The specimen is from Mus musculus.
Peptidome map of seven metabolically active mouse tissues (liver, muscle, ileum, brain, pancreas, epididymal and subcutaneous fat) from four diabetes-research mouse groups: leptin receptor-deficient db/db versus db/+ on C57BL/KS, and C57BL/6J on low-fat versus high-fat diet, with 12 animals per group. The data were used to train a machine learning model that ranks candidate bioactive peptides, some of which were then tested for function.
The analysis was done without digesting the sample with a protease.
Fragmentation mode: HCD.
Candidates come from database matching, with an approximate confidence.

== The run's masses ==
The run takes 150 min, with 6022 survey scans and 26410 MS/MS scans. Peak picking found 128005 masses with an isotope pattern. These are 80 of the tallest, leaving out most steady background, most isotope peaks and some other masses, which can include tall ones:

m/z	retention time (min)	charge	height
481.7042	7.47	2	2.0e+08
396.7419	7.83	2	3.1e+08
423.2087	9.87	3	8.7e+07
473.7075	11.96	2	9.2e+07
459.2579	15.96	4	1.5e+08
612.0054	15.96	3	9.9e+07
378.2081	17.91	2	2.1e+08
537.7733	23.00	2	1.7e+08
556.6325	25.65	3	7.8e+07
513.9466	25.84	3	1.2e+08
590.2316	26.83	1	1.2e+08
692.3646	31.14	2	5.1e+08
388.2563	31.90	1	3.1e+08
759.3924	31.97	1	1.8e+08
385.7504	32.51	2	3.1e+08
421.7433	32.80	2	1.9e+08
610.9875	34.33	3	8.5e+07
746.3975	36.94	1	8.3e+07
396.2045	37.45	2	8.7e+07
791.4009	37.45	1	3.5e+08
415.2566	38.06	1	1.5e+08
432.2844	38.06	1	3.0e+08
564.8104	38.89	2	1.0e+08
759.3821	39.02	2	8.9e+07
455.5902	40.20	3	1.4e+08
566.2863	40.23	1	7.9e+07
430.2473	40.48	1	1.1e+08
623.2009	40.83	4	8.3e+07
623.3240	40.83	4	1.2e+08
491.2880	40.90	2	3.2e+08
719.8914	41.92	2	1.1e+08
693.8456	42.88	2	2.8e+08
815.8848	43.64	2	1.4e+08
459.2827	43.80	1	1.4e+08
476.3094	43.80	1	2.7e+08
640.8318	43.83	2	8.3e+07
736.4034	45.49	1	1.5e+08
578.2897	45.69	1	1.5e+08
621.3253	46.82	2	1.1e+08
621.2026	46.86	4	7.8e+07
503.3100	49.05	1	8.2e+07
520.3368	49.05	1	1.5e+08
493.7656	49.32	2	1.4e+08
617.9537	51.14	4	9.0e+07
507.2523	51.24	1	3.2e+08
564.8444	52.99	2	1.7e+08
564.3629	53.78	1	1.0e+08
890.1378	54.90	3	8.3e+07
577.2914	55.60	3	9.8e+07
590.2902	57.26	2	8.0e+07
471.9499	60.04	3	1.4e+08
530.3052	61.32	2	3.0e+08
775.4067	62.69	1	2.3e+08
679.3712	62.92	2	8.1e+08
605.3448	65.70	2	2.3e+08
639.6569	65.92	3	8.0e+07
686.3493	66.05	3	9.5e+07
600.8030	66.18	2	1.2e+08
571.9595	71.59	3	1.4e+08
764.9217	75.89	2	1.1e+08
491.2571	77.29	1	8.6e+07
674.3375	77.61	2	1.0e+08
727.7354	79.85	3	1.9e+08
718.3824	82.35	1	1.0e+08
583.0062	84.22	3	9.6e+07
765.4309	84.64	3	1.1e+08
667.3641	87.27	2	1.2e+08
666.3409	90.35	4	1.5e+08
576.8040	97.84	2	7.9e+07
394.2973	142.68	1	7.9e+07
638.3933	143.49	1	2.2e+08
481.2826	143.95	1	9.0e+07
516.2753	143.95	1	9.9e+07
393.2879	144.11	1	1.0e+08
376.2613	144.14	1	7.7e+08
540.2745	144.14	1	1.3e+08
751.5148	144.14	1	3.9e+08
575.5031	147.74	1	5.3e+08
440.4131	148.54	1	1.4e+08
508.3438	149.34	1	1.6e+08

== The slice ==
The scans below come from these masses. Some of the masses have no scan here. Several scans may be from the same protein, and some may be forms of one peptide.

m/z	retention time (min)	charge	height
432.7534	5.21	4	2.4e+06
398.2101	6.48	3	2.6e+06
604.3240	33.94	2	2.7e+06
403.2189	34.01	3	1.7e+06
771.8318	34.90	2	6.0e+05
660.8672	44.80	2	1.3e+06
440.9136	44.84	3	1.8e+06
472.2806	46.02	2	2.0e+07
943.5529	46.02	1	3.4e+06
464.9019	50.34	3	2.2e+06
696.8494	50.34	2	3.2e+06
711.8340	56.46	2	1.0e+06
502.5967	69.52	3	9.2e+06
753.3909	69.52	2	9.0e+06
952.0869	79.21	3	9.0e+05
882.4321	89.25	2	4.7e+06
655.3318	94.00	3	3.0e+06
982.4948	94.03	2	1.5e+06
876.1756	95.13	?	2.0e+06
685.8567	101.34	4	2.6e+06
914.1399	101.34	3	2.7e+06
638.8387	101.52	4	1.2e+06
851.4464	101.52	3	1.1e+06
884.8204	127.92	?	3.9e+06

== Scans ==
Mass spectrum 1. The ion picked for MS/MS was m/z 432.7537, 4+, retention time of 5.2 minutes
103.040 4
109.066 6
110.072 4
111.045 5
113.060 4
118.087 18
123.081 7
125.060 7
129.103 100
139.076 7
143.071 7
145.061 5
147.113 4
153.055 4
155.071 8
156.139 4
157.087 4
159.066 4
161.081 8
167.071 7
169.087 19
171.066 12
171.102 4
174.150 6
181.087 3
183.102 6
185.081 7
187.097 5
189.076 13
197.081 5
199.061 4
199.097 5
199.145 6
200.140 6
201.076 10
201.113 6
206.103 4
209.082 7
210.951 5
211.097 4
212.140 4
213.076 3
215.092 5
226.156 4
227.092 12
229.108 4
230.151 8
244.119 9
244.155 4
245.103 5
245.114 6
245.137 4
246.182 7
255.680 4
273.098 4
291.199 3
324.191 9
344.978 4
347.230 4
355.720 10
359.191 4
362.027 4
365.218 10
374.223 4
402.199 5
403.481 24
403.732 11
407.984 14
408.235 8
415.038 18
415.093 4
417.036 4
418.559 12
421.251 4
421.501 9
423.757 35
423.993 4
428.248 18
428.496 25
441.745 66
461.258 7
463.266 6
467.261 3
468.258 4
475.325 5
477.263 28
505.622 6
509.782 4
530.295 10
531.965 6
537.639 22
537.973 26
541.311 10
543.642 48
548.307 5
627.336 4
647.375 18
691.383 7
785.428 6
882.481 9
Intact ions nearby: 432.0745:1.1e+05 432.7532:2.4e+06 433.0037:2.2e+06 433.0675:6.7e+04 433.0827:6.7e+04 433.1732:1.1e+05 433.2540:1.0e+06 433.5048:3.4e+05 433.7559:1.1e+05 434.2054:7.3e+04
Best hit: PKRKAEGDAKGDKTKV (confidence 0.99)
From: Non-histone chromosomal protein HMG-17 (Hmgn2, P09602)
Annotation: [(118.087, "y1"), (226.156, "b2"), (246.182, "y2"), (255.680, "b4++"), (291.199, "b5++"), (324.191, "y6++"), (347.230, "y3"), (355.720, "b6++"), (402.199, "int(GDKT)"), (418.559, "b12+++"), (423.757, "y8++"), (428.248, "p-H2O++++"), (428.496, "p-NH3++++"), (441.745, "b8++"), (461.258, "b13+++"), (468.258, "b9-H2O++"), (475.325, "y4"), (477.263, "b9++"), (509.782, "y10++"), (537.639, "b15+++"), (537.973, "b15+++ M+1"), (541.311, "b10++"), (627.336, "b12++"), (647.375, "y6"), (691.383, "b13++"), (882.481, "b8")]

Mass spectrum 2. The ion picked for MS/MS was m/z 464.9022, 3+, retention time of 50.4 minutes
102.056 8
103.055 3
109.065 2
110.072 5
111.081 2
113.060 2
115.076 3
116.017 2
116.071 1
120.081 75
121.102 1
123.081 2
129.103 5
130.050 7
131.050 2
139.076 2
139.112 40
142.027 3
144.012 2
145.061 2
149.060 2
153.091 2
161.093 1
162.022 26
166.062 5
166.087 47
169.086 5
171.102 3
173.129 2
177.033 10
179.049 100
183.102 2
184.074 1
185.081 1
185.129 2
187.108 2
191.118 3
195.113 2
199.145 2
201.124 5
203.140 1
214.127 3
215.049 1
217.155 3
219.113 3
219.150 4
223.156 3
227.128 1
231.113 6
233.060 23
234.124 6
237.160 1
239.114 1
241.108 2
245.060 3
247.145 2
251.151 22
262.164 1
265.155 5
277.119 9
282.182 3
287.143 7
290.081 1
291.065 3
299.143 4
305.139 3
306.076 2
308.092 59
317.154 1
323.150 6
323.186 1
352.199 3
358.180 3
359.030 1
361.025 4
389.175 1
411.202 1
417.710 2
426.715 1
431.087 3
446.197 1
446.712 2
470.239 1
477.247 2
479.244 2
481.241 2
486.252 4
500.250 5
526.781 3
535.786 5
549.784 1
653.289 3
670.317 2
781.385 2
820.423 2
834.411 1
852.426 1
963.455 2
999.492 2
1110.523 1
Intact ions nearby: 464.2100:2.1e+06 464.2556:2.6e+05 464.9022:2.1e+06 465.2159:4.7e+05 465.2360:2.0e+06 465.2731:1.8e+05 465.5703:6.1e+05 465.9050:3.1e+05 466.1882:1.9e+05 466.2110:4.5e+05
Best hit: LHTEGDKAFVEF (confidence 0.99)
From: Complement component 1 Q subcomponent-binding protein, mitochondrial (C1qbp, O35658)
Annotation: [(102.056, "immonium E"), (110.072, "immonium H"), (120.081, "immonium F"), (166.087, "y1"), (223.156, "a2"), (251.151, "b2"), (277.119, "y2-H2O"), (352.199, "b3"), (417.710, "b8-H2O++"), (426.715, "b8++"), (481.241, "b4"), (500.250, "b9++"), (549.784, "b10++"), (653.289, "b6"), (781.385, "b7"), (834.411, "b8-H2O"), (852.426, "b8"), (999.492, "b9")]

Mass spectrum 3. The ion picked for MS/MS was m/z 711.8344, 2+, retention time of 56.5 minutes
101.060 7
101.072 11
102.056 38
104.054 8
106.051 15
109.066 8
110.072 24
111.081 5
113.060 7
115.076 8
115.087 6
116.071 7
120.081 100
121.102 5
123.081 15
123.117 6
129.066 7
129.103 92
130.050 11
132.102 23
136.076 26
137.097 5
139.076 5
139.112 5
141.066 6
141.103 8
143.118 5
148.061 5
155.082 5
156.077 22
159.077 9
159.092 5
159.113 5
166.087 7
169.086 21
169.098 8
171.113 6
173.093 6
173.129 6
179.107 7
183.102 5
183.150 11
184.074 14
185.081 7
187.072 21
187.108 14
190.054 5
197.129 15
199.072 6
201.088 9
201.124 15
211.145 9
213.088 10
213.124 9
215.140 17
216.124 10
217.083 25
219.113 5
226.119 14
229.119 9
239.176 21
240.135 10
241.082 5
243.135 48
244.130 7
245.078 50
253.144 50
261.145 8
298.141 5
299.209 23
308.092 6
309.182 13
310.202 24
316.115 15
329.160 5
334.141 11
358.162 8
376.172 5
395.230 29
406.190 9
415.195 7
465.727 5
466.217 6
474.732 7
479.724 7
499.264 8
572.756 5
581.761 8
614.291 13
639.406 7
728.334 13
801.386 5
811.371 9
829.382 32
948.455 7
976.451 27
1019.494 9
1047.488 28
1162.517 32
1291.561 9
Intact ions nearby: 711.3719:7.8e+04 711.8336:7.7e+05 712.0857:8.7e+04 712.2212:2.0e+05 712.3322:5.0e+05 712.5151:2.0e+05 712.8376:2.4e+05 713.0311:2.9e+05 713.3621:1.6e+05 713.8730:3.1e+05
Best hit: ADRGVDNTFADEL (confidence 0.99)
From: Complement component 1 Q subcomponent-binding protein, mitochondrial (C1qbp, O35658)
Annotation: [(102.056, "immonium E"), (120.081, "immonium F"), (132.102, "y1"), (159.077, "a2"), (187.072, "b2"), (243.135, "y2-H2O"), (261.145, "y2"), (316.115, "int(ADE)"), (329.160, "int(DRG)"), (334.141, "int(FAD)"), (358.162, "y3-H2O"), (376.172, "y3"), (406.190, "b8-H2O++"), (415.195, "b8++"), (479.724, "b9-H2O++"), (499.264, "b5"), (572.756, "b11-H2O++"), (581.761, "b11++"), (614.291, "b6"), (728.334, "b7"), (801.386, "a8"), (811.371, "b8-H2O"), (829.382, "b8"), (948.455, "a9"), (976.451, "b9"), (1019.494, "a10"), (1047.488, "b10"), (1162.517, "b11"), (1291.561, "b12")]

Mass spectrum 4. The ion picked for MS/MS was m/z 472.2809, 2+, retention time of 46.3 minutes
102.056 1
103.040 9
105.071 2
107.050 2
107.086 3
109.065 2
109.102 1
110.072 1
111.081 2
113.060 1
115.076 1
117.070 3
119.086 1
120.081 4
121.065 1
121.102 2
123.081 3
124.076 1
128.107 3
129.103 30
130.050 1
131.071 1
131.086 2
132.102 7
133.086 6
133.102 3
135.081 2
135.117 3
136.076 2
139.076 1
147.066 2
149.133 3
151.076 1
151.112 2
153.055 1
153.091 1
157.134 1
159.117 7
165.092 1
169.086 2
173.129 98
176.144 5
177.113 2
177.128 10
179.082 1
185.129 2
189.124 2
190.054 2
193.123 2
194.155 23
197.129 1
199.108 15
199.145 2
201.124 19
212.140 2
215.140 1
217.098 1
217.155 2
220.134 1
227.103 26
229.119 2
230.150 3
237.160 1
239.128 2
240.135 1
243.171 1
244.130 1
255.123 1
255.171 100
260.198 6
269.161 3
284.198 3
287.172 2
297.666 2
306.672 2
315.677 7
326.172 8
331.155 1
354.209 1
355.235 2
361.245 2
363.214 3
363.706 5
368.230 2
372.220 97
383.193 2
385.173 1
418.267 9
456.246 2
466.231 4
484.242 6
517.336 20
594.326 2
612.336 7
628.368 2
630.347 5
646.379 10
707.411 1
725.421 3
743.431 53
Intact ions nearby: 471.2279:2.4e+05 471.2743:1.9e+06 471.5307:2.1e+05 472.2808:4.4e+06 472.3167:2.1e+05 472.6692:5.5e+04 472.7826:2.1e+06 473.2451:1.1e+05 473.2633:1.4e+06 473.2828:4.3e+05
Best hit: SLPEVGTKL (confidence 0.99)
From: Glycine cleavage system H protein, mitochondrial (Gcsh, Q91WK5)
Annotation: [(102.056, "immonium E"), (132.102, "y1"), (173.129, "a2"), (199.108, "int(PE-CO)"), (201.124, "b2"), (212.140, "int(TK-H2O)"), (227.103, "int(PE)"), (229.119, "int(EV)"), (230.150, "int(TK)"), (243.171, "y2-NH3"), (260.198, "y2"), (269.161, "int(GTK-H2O)"), (287.172, "int(GTK)"), (326.172, "int(PEV)"), (361.245, "y3"), (363.214, "y7-H2O++"), (363.706, "y7-NH3++"), (372.220, "y7++"), (383.193, "int(PEVG)"), (418.267, "y4"), (484.242, "int(PEVGT)"), (517.336, "y5"), (612.336, "int(PEVGTK)"), (628.368, "y6-H2O"), (646.379, "y6"), (725.421, "y7-H2O"), (743.431, "y7")]

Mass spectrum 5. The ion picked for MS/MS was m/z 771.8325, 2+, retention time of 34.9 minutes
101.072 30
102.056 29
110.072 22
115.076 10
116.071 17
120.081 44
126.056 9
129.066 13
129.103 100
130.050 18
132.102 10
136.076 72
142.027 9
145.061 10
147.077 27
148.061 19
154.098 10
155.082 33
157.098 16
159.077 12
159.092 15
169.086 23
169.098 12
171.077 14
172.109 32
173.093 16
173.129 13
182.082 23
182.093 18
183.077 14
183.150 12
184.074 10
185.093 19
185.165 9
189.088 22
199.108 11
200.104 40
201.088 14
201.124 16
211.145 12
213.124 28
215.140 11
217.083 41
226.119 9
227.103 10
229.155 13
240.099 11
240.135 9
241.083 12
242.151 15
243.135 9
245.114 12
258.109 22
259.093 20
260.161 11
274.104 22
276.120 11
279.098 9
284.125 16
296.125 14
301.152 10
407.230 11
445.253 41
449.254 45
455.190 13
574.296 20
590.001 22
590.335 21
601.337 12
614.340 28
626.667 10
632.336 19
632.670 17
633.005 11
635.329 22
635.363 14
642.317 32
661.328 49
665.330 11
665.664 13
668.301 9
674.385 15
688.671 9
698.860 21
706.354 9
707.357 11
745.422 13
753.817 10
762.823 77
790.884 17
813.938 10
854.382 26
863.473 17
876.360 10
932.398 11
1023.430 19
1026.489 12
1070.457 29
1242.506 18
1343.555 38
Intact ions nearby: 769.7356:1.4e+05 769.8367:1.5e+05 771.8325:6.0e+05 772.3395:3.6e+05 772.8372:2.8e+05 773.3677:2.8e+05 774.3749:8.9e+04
Best hit: QATGDSEWRDTNY (confidence 0.99)
From: Complement component 1 Q subcomponent-binding protein, mitochondrial (C1qbp, O35658)
Annotation: [(101.072, "a1"), (102.056, "immonium E"), (136.076, "immonium Y"), (159.092, "immonium W"), (172.109, "a2"), (182.082, "y1"), (182.093, "b2-H2O"), (183.077, "b2-NH3"), (200.104, "b2"), (274.104, "int(TGD)"), (279.098, "y2-NH3"), (284.125, "b3-NH3"), (296.125, "y2"), (301.152, "b3"), (455.190, "b5-H2O"), (668.301, "y5"), (762.823, "p-H2O++"), (854.382, "y6"), (1070.457, "y8"), (1242.506, "y10"), (1343.555, "y11")]

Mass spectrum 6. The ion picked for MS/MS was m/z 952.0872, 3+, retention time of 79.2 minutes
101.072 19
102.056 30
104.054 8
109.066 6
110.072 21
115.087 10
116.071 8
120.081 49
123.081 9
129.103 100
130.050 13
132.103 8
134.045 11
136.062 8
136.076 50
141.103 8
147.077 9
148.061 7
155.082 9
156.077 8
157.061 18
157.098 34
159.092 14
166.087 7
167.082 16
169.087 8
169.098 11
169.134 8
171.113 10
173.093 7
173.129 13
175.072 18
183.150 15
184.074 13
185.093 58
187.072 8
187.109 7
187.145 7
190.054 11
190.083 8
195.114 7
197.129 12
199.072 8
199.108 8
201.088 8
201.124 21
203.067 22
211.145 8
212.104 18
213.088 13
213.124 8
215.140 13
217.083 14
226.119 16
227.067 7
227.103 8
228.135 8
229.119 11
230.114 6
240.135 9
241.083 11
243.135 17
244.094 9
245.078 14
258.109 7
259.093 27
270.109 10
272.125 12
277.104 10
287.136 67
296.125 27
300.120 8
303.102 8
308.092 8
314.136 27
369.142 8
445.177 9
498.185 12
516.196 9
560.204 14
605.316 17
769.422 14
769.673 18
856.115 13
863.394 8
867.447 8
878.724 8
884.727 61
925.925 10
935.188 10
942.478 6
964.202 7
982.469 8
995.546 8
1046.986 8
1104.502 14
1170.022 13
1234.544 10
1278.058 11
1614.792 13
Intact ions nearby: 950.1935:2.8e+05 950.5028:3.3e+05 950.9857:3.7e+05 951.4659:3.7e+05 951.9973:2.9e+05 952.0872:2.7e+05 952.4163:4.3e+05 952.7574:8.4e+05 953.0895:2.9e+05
Best hit: SDPSEMDELM(+15.99)SEEAYEKYVKSIEE (confidence 0.99)
From: Glycine cleavage system H protein, mitochondrial (Gcsh, Q91WK5)
Annotation: [(102.056, "immonium E"), (104.054, "immonium M"), (130.050, "y1-H2O"), (136.076, "immonium Y"), (148.061, "y1"), (175.072, "a2"), (203.067, "b2"), (259.093, "y2-H2O"), (272.125, "a3"), (277.104, "y2"), (296.125, "int(PSE-H2O)"), (300.120, "b3"), (314.136, "int(PSE)"), (369.142, "b4-H2O"), (445.177, "int(PSEM)"), (498.185, "b5-H2O"), (516.196, "b5"), (560.204, "int(PSEMD)"), (605.316, "y5"), (867.447, "y7"), (884.727, "y22+++"), (925.925, "y15++"), (982.469, "y16++"), (995.546, "y8"), (1046.986, "y17++"), (1104.502, "y18++"), (1170.022, "y19++"), (1234.544, "y20++"), (1278.058, "y21++")]

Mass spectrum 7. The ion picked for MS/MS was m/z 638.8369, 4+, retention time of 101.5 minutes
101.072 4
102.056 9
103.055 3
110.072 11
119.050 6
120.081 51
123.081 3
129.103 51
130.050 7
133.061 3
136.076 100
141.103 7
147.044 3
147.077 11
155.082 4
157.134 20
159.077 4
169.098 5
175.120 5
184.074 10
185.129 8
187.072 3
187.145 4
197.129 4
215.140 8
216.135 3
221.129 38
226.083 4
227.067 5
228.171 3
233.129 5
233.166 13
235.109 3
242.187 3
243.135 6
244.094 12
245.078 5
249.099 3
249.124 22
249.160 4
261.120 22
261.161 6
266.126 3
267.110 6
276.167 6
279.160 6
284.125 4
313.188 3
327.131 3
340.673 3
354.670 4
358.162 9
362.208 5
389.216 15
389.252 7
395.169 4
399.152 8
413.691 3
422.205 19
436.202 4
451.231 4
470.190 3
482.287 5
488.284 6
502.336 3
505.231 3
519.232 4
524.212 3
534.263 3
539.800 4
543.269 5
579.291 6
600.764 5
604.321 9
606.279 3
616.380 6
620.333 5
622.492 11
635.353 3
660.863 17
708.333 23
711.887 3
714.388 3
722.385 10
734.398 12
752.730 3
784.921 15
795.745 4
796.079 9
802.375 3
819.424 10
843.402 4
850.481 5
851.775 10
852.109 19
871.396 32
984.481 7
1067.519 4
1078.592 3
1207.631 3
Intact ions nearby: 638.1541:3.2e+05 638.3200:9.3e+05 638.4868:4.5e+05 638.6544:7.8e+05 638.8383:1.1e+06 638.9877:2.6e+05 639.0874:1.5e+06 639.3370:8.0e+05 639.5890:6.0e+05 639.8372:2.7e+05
Best hit: ALEHQEYITFLEDLKSFVKNQ (confidence 0.99)
From: Complement component 1 Q subcomponent-binding protein, mitochondrial (C1qbp, O35658)
Annotation: [(101.072, "immonium Q"), (102.056, "immonium E"), (110.072, "immonium H"), (120.081, "immonium F"), (130.050, "y1-NH3"), (136.076, "immonium Y"), (147.077, "y1"), (157.134, "a2"), (185.129, "b2"), (187.145, "int(IT-CO)"), (197.129, "int(IT-H2O)"), (215.140, "int(IT)"), (216.135, "int(KS)"), (221.129, "int(TF-CO)"), (227.067, "int(ED-H2O)"), (228.171, "int(VK)"), (233.166, "int(FL-CO)"), (235.109, "int(SF)"), (242.187, "int(LK)"), (243.135, "int(LE)"), (244.094, "y2-NH3"), (245.078, "int(ED)"), (249.099, "int(EH-H2O)"), (249.124, "int(TF)"), (261.120, "y2"), (261.161, "int(FL)"), (266.126, "int(HQ)"), (267.110, "int(EH)"), (354.670, "b6++"), (358.162, "int(LED)"), (362.208, "int(ITF)"), (389.216, "y3"), (395.169, "int(EHQ)"), (436.202, "b7++"), (451.231, "b4"), (482.287, "y8++"), (488.284, "y4"), (505.231, "int(FLED)"), (524.212, "int(EHQE)"), (534.263, "b9-H2O++"), (539.800, "y9++"), (543.269, "b9++"), (579.291, "b5"), (604.321, "y10++"), (635.353, "y5"), (660.863, "y11++"), (708.333, "b6"), (722.385, "y6"), (734.398, "y12++"), (784.921, "y13++"), (843.402, "b14-NH3++"), (850.481, "y7"), (871.396, "b7"), (984.481, "b8"), (1067.519, "b9-H2O"), (1078.592, "y9"), (1207.631, "y10")]

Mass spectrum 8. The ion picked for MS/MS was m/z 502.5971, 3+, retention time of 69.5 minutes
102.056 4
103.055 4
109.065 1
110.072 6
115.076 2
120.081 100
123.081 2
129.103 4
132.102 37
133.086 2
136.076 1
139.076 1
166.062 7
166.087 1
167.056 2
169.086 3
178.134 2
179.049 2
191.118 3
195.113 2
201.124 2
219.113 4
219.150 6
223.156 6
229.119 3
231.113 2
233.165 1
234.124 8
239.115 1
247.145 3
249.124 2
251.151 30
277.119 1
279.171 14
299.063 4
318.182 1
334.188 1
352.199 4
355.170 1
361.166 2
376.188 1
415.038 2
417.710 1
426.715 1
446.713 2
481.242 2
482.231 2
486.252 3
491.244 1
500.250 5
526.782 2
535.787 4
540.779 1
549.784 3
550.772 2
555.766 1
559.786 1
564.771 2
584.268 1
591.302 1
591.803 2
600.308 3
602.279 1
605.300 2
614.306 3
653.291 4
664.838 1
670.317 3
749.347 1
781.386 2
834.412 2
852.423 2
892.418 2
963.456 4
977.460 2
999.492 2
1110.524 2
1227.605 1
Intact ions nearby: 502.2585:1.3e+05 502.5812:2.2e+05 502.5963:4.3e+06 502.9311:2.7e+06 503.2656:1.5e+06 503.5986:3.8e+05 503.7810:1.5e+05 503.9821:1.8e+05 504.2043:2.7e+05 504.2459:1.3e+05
Relative to scan 2, this peptide measures about 113.08 Da heavier. The peaks in common include scan 2's b4, b6, b7, b8, b8++, b9, b9++ and b10++. Moved by the same mass: that scan's y1 to 279.171 (y2 here).
Best hit: LHTEGDKAFVEFL (confidence 0.99)
From: Complement component 1 Q subcomponent-binding protein, mitochondrial (C1qbp, O35658)
Annotation: [(102.056, "immonium E"), (110.072, "immonium H"), (120.081, "immonium F"), (132.102, "y1"), (191.118, "int(AF-CO)"), (201.124, "int(VE-CO)"), (219.113, "int(AF)"), (219.150, "int(FV-CO)"), (223.156, "a2"), (229.119, "int(VE)"), (239.115, "int(HT)"), (247.145, "int(FV)"), (249.124, "int(EF-CO)"), (251.151, "b2"), (277.119, "int(EF)"), (279.171, "y2"), (318.182, "int(AFV)"), (334.188, "b3-H2O"), (352.199, "b3"), (376.188, "int(FVE)"), (417.710, "b8-H2O++"), (426.715, "b8++"), (481.242, "b4"), (491.244, "b9-H2O++"), (500.250, "b9++"), (540.779, "b10-H2O++"), (549.784, "b10++"), (605.300, "b11-H2O++"), (614.306, "b11++"), (653.291, "b6"), (781.386, "b7"), (834.412, "b8-H2O"), (852.423, "b8"), (999.492, "b9"), (1227.605, "b11")]

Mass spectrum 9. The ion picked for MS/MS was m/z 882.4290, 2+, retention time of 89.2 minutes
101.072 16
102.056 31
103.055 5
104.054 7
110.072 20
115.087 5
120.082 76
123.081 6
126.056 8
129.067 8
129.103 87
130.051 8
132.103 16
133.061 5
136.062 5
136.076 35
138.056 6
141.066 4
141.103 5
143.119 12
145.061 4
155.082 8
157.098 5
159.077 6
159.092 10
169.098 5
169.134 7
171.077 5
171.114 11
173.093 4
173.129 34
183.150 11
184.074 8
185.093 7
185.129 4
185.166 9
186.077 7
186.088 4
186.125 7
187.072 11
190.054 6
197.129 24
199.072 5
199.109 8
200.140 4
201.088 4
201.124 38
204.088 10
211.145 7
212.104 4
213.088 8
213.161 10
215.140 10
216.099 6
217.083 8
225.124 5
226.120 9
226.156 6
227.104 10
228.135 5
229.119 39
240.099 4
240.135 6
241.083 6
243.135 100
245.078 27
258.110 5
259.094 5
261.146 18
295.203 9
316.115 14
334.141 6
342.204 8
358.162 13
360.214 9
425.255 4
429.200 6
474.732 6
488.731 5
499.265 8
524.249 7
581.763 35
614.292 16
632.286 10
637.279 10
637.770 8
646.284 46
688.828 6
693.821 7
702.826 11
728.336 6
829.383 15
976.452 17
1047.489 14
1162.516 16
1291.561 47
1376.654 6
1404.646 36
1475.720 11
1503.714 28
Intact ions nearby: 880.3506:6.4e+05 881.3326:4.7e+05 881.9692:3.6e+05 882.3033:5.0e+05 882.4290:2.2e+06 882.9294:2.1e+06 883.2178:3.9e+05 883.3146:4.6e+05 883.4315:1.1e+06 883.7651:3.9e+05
Against scan 3, this peptide measures about 341.19 Da heavier. Recurring here: scan 3's b8, b9, b10, b11, b11++, b12, y1 and y2.
Best hit: ADRGVDNTFADELVEL (confidence 0.99)
From: Complement component 1 Q subcomponent-binding protein, mitochondrial (C1qbp, O35658)
Annotation: [(102.056, "immonium E"), (120.082, "immonium F"), (129.103, "int(GV-CO)"), (132.103, "y1"), (157.098, "int(GV)"), (159.077, "a2"), (185.166, "int(LV-CO)"), (187.072, "b2"), (201.124, "int(VE-CO)"), (213.161, "int(LV)"), (216.099, "int(NT)"), (217.083, "int(DE-CO)"), (229.119, "int(VE)"), (243.135, "y2-H2O"), (245.078, "int(DE)"), (261.146, "y2"), (316.115, "int(ADE)"), (334.141, "int(FAD)"), (342.204, "y3-H2O"), (358.162, "int(DEL)"), (360.214, "y3"), (429.200, "int(ADEL)"), (488.731, "b9++"), (499.265, "b5"), (524.249, "b10++"), (581.763, "b11++"), (614.292, "b6"), (637.279, "b12-H2O++"), (637.770, "b12-NH3++"), (646.284, "b12++"), (693.821, "b13-H2O++"), (702.826, "b13++"), (728.336, "b7"), (829.383, "b8"), (976.452, "b9"), (1047.489, "b10"), (1162.516, "b11"), (1291.561, "b12"), (1376.654, "a13"), (1404.646, "b13"), (1475.720, "a14"), (1503.714, "b14")]

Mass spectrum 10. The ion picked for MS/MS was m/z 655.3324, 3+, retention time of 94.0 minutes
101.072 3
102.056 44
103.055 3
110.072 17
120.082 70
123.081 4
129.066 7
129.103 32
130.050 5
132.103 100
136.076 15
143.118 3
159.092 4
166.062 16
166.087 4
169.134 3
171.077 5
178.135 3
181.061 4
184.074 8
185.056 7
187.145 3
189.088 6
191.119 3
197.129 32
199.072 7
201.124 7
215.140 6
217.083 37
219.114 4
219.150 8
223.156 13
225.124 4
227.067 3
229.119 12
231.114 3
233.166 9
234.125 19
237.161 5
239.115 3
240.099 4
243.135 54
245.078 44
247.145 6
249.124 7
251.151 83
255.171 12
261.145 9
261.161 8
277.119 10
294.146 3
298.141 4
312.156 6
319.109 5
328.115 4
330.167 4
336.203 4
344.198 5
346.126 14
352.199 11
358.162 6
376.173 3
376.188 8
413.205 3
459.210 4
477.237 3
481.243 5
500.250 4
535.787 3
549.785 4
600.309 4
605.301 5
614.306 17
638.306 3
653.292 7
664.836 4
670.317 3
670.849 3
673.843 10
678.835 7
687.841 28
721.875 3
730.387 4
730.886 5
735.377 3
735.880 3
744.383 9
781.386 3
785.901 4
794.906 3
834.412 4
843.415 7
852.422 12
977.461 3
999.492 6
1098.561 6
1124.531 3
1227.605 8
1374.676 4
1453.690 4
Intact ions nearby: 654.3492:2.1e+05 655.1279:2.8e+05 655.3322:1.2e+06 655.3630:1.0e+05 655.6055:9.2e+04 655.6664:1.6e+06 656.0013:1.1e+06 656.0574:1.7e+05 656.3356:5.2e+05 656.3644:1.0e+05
Relative to scan 8, the neutral mass is about 458.21 Da heavier. Recurring here: scan 8's b7, b8, b9, b9++, b10++, b11, b11++ and y1.
Best hit: LHTEGDKAFVEFLTDEI (confidence 0.99)
From: Complement component 1 Q subcomponent-binding protein, mitochondrial (C1qbp, O35658)
Annotation: [(102.056, "immonium E"), (110.072, "immonium H"), (120.082, "immonium F"), (132.103, "y1"), (187.145, "int(LT-CO)"), (189.088, "int(TD-CO)"), (191.119, "int(AF-CO)"), (197.129, "int(LT-H2O)"), (199.072, "int(TD-H2O)"), (201.124, "int(VE-CO)"), (215.140, "int(LT)"), (217.083, "int(TD)"), (219.114, "int(AF)"), (219.150, "int(FV-CO)"), (223.156, "a2"), (227.067, "int(DE-H2O)"), (229.119, "int(VE)"), (233.166, "int(FL-CO)"), (239.115, "int(HT)"), (243.135, "y2-H2O"), (245.078, "int(DE)"), (247.145, "int(FV)"), (249.124, "int(EF-CO)"), (251.151, "b2"), (261.145, "y2"), (261.161, "int(FL)"), (277.119, "int(EF)"), (312.156, "int(LTD-H2O)"), (328.115, "int(TDE-H2O)"), (330.167, "int(LTD)"), (346.126, "int(TDE)"), (352.199, "b3"), (358.162, "y3-H2O"), (376.173, "y3"), (376.188, "int(FVE)"), (459.210, "y4-H2O"), (477.237, "int(FLTD)"), (481.243, "b4"), (500.250, "b9++"), (549.785, "b10++"), (605.301, "b11-H2O++"), (614.306, "b11++"), (653.292, "b6"), (678.835, "b12-H2O++"), (687.841, "b12++"), (735.377, "b13-H2O++"), (735.880, "b13-H2O++ M+1"), (744.383, "b13++"), (781.386, "b7"), (785.901, "b14-H2O++"), (794.906, "b14++"), (834.412, "b8-H2O"), (843.415, "b15-H2O++"), (852.422, "b8"), (999.492, "b9"), (1098.561, "b10"), (1227.605, "b11"), (1374.676, "b12")]

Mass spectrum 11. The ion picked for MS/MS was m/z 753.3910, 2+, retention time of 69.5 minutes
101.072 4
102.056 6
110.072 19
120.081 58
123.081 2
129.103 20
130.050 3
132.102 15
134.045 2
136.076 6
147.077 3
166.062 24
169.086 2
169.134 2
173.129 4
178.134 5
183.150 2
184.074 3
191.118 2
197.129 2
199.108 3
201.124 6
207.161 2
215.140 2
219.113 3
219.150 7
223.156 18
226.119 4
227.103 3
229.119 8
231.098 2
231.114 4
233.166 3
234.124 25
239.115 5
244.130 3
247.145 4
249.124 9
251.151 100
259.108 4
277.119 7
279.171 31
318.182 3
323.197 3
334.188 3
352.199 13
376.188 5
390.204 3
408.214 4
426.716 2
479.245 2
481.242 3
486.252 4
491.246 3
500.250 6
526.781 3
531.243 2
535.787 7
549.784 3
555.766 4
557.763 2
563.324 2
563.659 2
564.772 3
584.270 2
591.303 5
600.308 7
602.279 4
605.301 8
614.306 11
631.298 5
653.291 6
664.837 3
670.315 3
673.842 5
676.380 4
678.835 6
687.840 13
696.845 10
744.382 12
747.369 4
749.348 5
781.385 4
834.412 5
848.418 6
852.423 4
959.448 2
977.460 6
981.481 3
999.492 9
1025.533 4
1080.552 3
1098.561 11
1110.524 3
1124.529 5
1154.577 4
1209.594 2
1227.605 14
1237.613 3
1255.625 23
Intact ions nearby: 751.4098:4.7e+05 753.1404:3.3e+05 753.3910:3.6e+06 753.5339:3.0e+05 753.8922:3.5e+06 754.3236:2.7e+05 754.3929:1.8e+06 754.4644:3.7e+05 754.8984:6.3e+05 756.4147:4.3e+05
The same neutral mass as scan 8, in a different charge state and at about the same time. Recurring here: scan 8's b8++, b9, b9++, b10++, b11, b11++, y1 and y2.
Best hit: LHTEGDKAFVEFL (confidence 0.99)
From: Complement component 1 Q subcomponent-binding protein, mitochondrial (C1qbp, O35658)
Annotation: [(102.056, "immonium E"), (110.072, "immonium H"), (120.081, "immonium F"), (132.102, "y1"), (191.118, "int(AF-CO)"), (201.124, "int(VE-CO)"), (219.113, "int(AF)"), (219.150, "int(FV-CO)"), (223.156, "a2"), (229.119, "int(VE)"), (231.098, "int(TE)"), (239.115, "int(HT)"), (244.130, "int(DK)"), (247.145, "int(FV)"), (249.124, "int(EF-CO)"), (251.151, "b2"), (259.108, "int(EF-H2O)"), (277.119, "int(EF)"), (279.171, "y2"), (318.182, "int(AFV)"), (334.188, "b3-H2O"), (352.199, "b3"), (376.188, "int(FVE)"), (390.204, "y3-H2O"), (408.214, "y3"), (426.716, "b8++"), (481.242, "b4"), (491.246, "b9-H2O++"), (500.250, "b9++"), (549.784, "b10++"), (605.301, "b11-H2O++"), (614.306, "b11++"), (653.291, "b6"), (678.835, "b12-H2O++"), (687.840, "b12++"), (696.845, "y12++"), (744.382, "p-H2O++"), (781.385, "b7"), (834.412, "b8-H2O"), (852.423, "b8"), (981.481, "b9-H2O"), (999.492, "b9"), (1025.533, "y9"), (1080.552, "b10-H2O"), (1098.561, "b10"), (1154.577, "y10"), (1209.594, "b11-H2O"), (1227.605, "b11"), (1237.613, "y11-H2O"), (1255.625, "y11")]

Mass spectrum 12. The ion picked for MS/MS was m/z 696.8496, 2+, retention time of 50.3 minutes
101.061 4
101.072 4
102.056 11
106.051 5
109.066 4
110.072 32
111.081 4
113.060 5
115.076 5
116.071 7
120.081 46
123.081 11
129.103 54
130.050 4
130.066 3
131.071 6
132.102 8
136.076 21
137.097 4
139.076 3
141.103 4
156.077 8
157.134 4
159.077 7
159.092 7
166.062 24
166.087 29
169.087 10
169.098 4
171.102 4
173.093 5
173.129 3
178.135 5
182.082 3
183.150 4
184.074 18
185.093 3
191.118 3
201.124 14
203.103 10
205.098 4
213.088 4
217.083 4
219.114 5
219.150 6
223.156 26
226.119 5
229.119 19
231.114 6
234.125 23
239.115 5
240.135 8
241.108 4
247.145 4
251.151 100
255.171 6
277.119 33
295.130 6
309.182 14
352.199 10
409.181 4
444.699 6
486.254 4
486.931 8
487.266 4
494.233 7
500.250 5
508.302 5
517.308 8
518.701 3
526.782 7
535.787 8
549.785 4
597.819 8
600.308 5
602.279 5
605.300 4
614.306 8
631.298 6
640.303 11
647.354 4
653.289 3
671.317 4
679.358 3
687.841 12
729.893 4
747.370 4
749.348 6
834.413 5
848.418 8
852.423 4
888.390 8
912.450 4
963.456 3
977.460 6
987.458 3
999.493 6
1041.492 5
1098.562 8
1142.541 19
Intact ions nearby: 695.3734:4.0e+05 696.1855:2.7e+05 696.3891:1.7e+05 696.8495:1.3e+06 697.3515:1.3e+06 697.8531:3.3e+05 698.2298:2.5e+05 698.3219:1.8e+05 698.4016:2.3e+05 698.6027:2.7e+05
Same neutral mass as scan 2, at another charge and at about the same time. Shared peaks include scan 2's b2, b3, b6, b8, b9, b9++, b10++ and y1.
Best hit: LHTEGDKAFVEF (confidence 0.99)
From: Complement component 1 Q subcomponent-binding protein, mitochondrial (C1qbp, O35658)
Annotation: [(102.056, "immonium E"), (110.072, "immonium H"), (120.081, "immonium F"), (166.087, "y1"), (191.118, "int(AF-CO)"), (201.124, "int(VE-CO)"), (219.114, "int(AF)"), (219.150, "int(FV-CO)"), (223.156, "a2"), (229.119, "int(VE)"), (239.115, "int(HT)"), (247.145, "int(FV)"), (251.151, "b2"), (277.119, "y2-H2O"), (295.130, "y2"), (352.199, "b3"), (500.250, "b9++"), (549.785, "b10++"), (605.300, "b11-H2O++"), (614.306, "b11++"), (631.298, "y11-H2O++"), (640.303, "y11++"), (653.289, "b6"), (687.841, "p-H2O++"), (834.413, "b8-H2O"), (852.423, "b8"), (912.450, "y8"), (999.493, "b9"), (1041.492, "y9"), (1098.562, "b10"), (1142.541, "y10")]

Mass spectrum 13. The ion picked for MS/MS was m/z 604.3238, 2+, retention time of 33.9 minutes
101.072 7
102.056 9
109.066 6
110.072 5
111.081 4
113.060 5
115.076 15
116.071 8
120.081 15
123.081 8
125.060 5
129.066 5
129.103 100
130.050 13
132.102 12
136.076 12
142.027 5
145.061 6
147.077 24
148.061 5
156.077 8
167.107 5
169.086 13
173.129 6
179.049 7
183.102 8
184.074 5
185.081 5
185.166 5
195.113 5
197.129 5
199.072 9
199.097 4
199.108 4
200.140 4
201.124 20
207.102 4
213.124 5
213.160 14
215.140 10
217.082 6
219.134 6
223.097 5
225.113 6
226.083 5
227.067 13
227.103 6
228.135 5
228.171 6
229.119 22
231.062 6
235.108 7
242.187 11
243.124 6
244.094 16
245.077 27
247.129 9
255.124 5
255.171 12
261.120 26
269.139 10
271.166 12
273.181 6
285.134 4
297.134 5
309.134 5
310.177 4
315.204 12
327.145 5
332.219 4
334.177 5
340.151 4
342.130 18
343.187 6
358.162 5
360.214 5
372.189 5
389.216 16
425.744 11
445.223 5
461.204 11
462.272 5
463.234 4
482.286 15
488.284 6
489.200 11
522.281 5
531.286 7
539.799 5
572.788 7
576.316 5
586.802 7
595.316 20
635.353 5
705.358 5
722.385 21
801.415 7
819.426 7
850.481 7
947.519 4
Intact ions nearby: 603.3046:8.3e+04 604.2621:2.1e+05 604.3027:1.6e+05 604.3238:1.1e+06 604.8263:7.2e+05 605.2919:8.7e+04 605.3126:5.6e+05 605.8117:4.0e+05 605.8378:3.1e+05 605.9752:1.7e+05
Relative to scan 7, the neutral mass is about 1344.69 Da lighter. Shared peaks include scan 7's y2, y3, y4, y5, y6, y7, y8++ and y9++.
Best hit: EDLKSFVKNQ (confidence 0.99)
From: Complement component 1 Q subcomponent-binding protein, mitochondrial (C1qbp, O35658)
Annotation: [(101.072, "immonium Q"), (102.056, "a1"), (120.081, "immonium F"), (129.066, "y1-H2O"), (130.050, "y1-NH3"), (147.077, "y1"), (217.082, "a2"), (227.067, "b2-H2O"), (244.094, "y2-NH3"), (245.077, "b2"), (261.120, "y2"), (334.177, "int(SFV)"), (340.151, "b3-H2O"), (358.162, "b3"), (372.189, "y3-NH3"), (389.216, "y3"), (425.744, "y7++"), (462.272, "int(KSFV)"), (482.286, "y8++"), (488.284, "y4"), (522.281, "b9-H2O++"), (531.286, "b9++"), (539.799, "y9++"), (595.316, "p-H2O++"), (635.353, "y5"), (705.358, "y6-NH3"), (722.385, "y6"), (801.415, "b7-H2O"), (819.426, "b7"), (850.481, "y7"), (947.519, "b8")]

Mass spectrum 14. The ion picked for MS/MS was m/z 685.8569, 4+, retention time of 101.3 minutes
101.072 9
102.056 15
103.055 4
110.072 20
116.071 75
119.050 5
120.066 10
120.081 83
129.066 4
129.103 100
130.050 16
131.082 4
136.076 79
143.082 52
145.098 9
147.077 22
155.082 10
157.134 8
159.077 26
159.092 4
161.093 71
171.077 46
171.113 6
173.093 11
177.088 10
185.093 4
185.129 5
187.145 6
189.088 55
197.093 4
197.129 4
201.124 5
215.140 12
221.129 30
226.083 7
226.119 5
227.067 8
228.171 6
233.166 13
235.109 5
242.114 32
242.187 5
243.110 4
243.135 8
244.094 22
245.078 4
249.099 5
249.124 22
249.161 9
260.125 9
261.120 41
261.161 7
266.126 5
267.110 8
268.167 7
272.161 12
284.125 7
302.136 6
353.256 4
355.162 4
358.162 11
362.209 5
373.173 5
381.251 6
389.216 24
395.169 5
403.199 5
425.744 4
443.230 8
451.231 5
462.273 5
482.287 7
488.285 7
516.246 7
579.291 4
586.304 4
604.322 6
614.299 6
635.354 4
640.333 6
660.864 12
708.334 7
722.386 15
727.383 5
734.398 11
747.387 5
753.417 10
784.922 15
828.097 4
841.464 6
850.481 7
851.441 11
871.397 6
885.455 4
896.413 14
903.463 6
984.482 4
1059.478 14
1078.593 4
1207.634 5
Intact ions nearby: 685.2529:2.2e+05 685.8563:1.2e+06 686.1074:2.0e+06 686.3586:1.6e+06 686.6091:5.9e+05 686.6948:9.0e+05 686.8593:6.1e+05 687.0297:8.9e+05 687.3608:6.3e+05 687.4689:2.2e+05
Relative to scan 7, this peptide measures about 188.08 Da heavier. The peaks in common include scan 7's y7, y8++, y9, y10, y10++, y11++, y12++ and y13++. Shifted by that mass: scan 7's b6 to 896.413 (b8 here), b7 to 1059.478 (b9 here).
Best hit: STALEHQEYITFLEDLKSFVKNQ (confidence 0.99)
From: Complement component 1 Q subcomponent-binding protein, mitochondrial (C1qbp, O35658)
Annotation: [(101.072, "immonium Q"), (102.056, "immonium E"), (110.072, "immonium H"), (120.081, "immonium F"), (129.066, "y1-H2O"), (130.050, "y1-NH3"), (136.076, "immonium Y"), (145.098, "int(TA-CO)"), (147.077, "y1"), (155.082, "int(TA-H2O)"), (157.134, "int(AL-CO)"), (161.093, "a2"), (171.077, "b2-H2O"), (173.093, "int(TA)"), (185.129, "int(AL)"), (187.145, "int(IT-CO)"), (189.088, "b2"), (197.129, "int(IT-H2O)"), (215.140, "int(IT)"), (221.129, "int(TF-CO)"), (227.067, "int(ED-H2O)"), (228.171, "int(VK)"), (233.166, "int(FL-CO)"), (235.109, "int(SF)"), (242.114, "b3-H2O"), (242.187, "int(LK)"), (243.110, "y2-H2O"), (243.135, "int(LE)"), (244.094, "y2-NH3"), (245.078, "int(ED)"), (249.099, "int(EH-H2O)"), (249.124, "int(TF)"), (260.125, "b3"), (261.120, "y2"), (261.161, "int(FL)"), (266.126, "int(HQ)"), (267.110, "int(EH)"), (358.162, "int(LED)"), (362.209, "int(ITF)"), (389.216, "y3"), (395.169, "int(EHQ)"), (425.744, "y7++"), (451.231, "int(ALEH)"), (462.273, "int(KSFV)"), (482.287, "y8++"), (488.285, "y4"), (604.322, "y10++"), (635.354, "y5"), (660.864, "y11++"), (722.386, "y6"), (734.398, "y12++"), (784.922, "y13++"), (841.464, "y14++"), (850.481, "y7"), (851.441, "y21+++"), (896.413, "b8"), (1059.478, "b9"), (1078.593, "y9"), (1207.634, "y10")]

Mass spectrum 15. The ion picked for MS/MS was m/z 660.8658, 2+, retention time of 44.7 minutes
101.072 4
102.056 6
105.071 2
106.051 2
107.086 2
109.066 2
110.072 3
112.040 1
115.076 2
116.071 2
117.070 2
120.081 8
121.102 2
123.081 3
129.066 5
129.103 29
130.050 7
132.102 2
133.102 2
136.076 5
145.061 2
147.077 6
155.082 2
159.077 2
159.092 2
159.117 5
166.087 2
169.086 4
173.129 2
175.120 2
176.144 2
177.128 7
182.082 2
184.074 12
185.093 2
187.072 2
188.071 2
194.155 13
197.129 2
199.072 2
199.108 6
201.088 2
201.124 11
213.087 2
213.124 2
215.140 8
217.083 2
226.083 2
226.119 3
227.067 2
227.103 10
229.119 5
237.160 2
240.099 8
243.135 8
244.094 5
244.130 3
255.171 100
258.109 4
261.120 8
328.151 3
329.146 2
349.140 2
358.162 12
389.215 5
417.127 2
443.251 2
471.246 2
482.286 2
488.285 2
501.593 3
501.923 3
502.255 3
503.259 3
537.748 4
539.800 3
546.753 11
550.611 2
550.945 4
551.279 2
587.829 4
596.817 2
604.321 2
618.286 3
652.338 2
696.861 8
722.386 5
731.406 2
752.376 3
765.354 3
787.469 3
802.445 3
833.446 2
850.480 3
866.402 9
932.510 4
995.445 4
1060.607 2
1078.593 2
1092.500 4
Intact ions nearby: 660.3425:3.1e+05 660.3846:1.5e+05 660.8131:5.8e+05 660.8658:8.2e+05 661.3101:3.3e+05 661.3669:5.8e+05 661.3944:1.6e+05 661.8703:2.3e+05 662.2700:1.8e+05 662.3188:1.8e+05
Relative to scan 13, this peptide measures about 113.08 Da heavier. The peaks in common include that scan's y1, y2, y3, y4, y6, y7, y8++ and y9++. Moved by the same mass, divided by the ion's charge: that scan's b2 to 358.162 (b3 here), b3 to 471.246 (b4 here), b7 to 932.510 (b8 here), b8 to 1060.607 (b9 here), b9++ to 587.829 (b10++ here).
Best hit: LEDLKSFVKNQ (confidence 0.99)
From: Complement component 1 Q subcomponent-binding protein, mitochondrial (C1qbp, O35658)
Annotation: [(101.072, "immonium Q"), (102.056, "immonium E"), (120.081, "immonium F"), (129.066, "y1-H2O"), (130.050, "y1-NH3"), (147.077, "y1"), (215.140, "a2"), (243.135, "b2"), (244.094, "y2-NH3"), (261.120, "y2"), (358.162, "b3"), (389.215, "y3"), (443.251, "a4"), (471.246, "b4"), (482.286, "y8++"), (488.285, "y4"), (539.800, "y9++"), (587.829, "b10++"), (604.321, "y10++"), (722.386, "y6"), (833.446, "b7"), (850.480, "y7"), (932.510, "b8"), (1060.607, "b9"), (1078.593, "y9")]

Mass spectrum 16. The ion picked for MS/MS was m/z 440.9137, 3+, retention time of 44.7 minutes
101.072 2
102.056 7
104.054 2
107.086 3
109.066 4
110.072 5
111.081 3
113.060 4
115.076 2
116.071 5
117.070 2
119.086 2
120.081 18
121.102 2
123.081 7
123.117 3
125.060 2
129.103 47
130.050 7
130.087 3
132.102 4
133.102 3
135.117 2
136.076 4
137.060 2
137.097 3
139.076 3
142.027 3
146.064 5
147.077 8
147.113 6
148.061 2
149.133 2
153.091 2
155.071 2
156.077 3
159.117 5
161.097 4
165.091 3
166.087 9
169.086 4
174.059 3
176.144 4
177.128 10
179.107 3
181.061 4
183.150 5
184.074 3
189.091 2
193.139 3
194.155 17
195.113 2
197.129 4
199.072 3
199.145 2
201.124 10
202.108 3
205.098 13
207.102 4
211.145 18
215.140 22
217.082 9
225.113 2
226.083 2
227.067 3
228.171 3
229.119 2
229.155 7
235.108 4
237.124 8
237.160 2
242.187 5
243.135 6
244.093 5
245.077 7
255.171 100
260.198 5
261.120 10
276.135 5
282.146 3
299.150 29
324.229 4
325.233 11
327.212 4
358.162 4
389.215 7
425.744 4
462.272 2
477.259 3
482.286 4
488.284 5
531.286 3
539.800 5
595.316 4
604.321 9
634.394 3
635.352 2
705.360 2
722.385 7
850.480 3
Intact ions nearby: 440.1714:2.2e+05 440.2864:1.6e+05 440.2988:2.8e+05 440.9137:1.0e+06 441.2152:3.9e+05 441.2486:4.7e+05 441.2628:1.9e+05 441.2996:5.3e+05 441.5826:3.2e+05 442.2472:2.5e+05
Same neutral mass as scan 15, in a different charge state and at about the same time. Recurring here: that scan's y2, y3, y4, y6, y7, y8++, y9++ and y10++.
Best hit: LEDLKSFVKNQ (confidence 0.99)
From: Complement component 1 Q subcomponent-binding protein, mitochondrial (C1qbp, O35658)
Annotation: [(101.072, "immonium Q"), (102.056, "immonium E"), (120.081, "immonium F"), (130.050, "y1-NH3"), (147.077, "y1"), (195.113, "y3++"), (215.140, "a2"), (243.135, "b2"), (244.093, "y2-NH3"), (261.120, "y2"), (358.162, "b3"), (389.215, "y3"), (425.744, "y7++"), (462.272, "int(KSFV)"), (482.286, "y8++"), (488.284, "y4"), (531.286, "y9-NH3++"), (539.800, "y9++"), (595.316, "y10-H2O++"), (604.321, "y10++"), (635.352, "y5"), (705.360, "y6-NH3"), (722.385, "y6"), (850.480, "y7")]

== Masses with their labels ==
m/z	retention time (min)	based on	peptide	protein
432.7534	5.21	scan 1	PKRKAEGDAKGDKTKV	Hmgn2
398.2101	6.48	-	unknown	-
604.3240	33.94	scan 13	EDLKSFVKNQ	C1qbp
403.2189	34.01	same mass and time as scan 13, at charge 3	EDLKSFVKNQ	C1qbp
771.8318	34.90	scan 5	QATGDSEWRDTNY	C1qbp
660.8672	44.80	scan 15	LEDLKSFVKNQ	C1qbp
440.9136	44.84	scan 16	LEDLKSFVKNQ	C1qbp
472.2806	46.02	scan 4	SLPEVGTKL	Gcsh
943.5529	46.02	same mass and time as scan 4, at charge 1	SLPEVGTKL	Gcsh
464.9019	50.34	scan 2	LHTEGDKAFVEF	C1qbp
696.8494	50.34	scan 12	LHTEGDKAFVEF	C1qbp
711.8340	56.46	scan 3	ADRGVDNTFADEL	C1qbp
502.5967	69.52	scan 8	LHTEGDKAFVEFL	C1qbp
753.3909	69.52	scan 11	LHTEGDKAFVEFL	C1qbp
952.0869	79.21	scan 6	SDPSEMDELM(+15.99)SEEAYEKYVKSIEE	Gcsh
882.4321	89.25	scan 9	ADRGVDNTFADELVEL	C1qbp
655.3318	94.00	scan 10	LHTEGDKAFVEFLTDEI	C1qbp
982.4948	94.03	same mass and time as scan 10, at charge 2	LHTEGDKAFVEFLTDEI	C1qbp
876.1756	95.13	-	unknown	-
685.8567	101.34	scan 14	STALEHQEYITFLEDLKSFVKNQ	C1qbp
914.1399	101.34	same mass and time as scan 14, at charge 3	STALEHQEYITFLEDLKSFVKNQ	C1qbp
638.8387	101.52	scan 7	ALEHQEYITFLEDLKSFVKNQ	C1qbp
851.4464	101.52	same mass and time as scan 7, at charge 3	ALEHQEYITFLEDLKSFVKNQ	C1qbp
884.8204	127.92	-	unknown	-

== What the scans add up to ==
- Scans 2, 3, 5, 7, 8, 9, 10, 11, 12, 13, 14, 15 and 16: 10 peptides of Complement component 1 Q subcomponent-binding protein, mitochondrial (C1qbp, O35658). These scans cover residues 71-87, 208-220 and 240-278 of its 278 residues.
- Scans 4 and 6: 2 peptides of Glycine cleavage system H protein, mitochondrial (Gcsh, Q91WK5). These scans cover residues 83-91 and 147-170 of its 170 residues.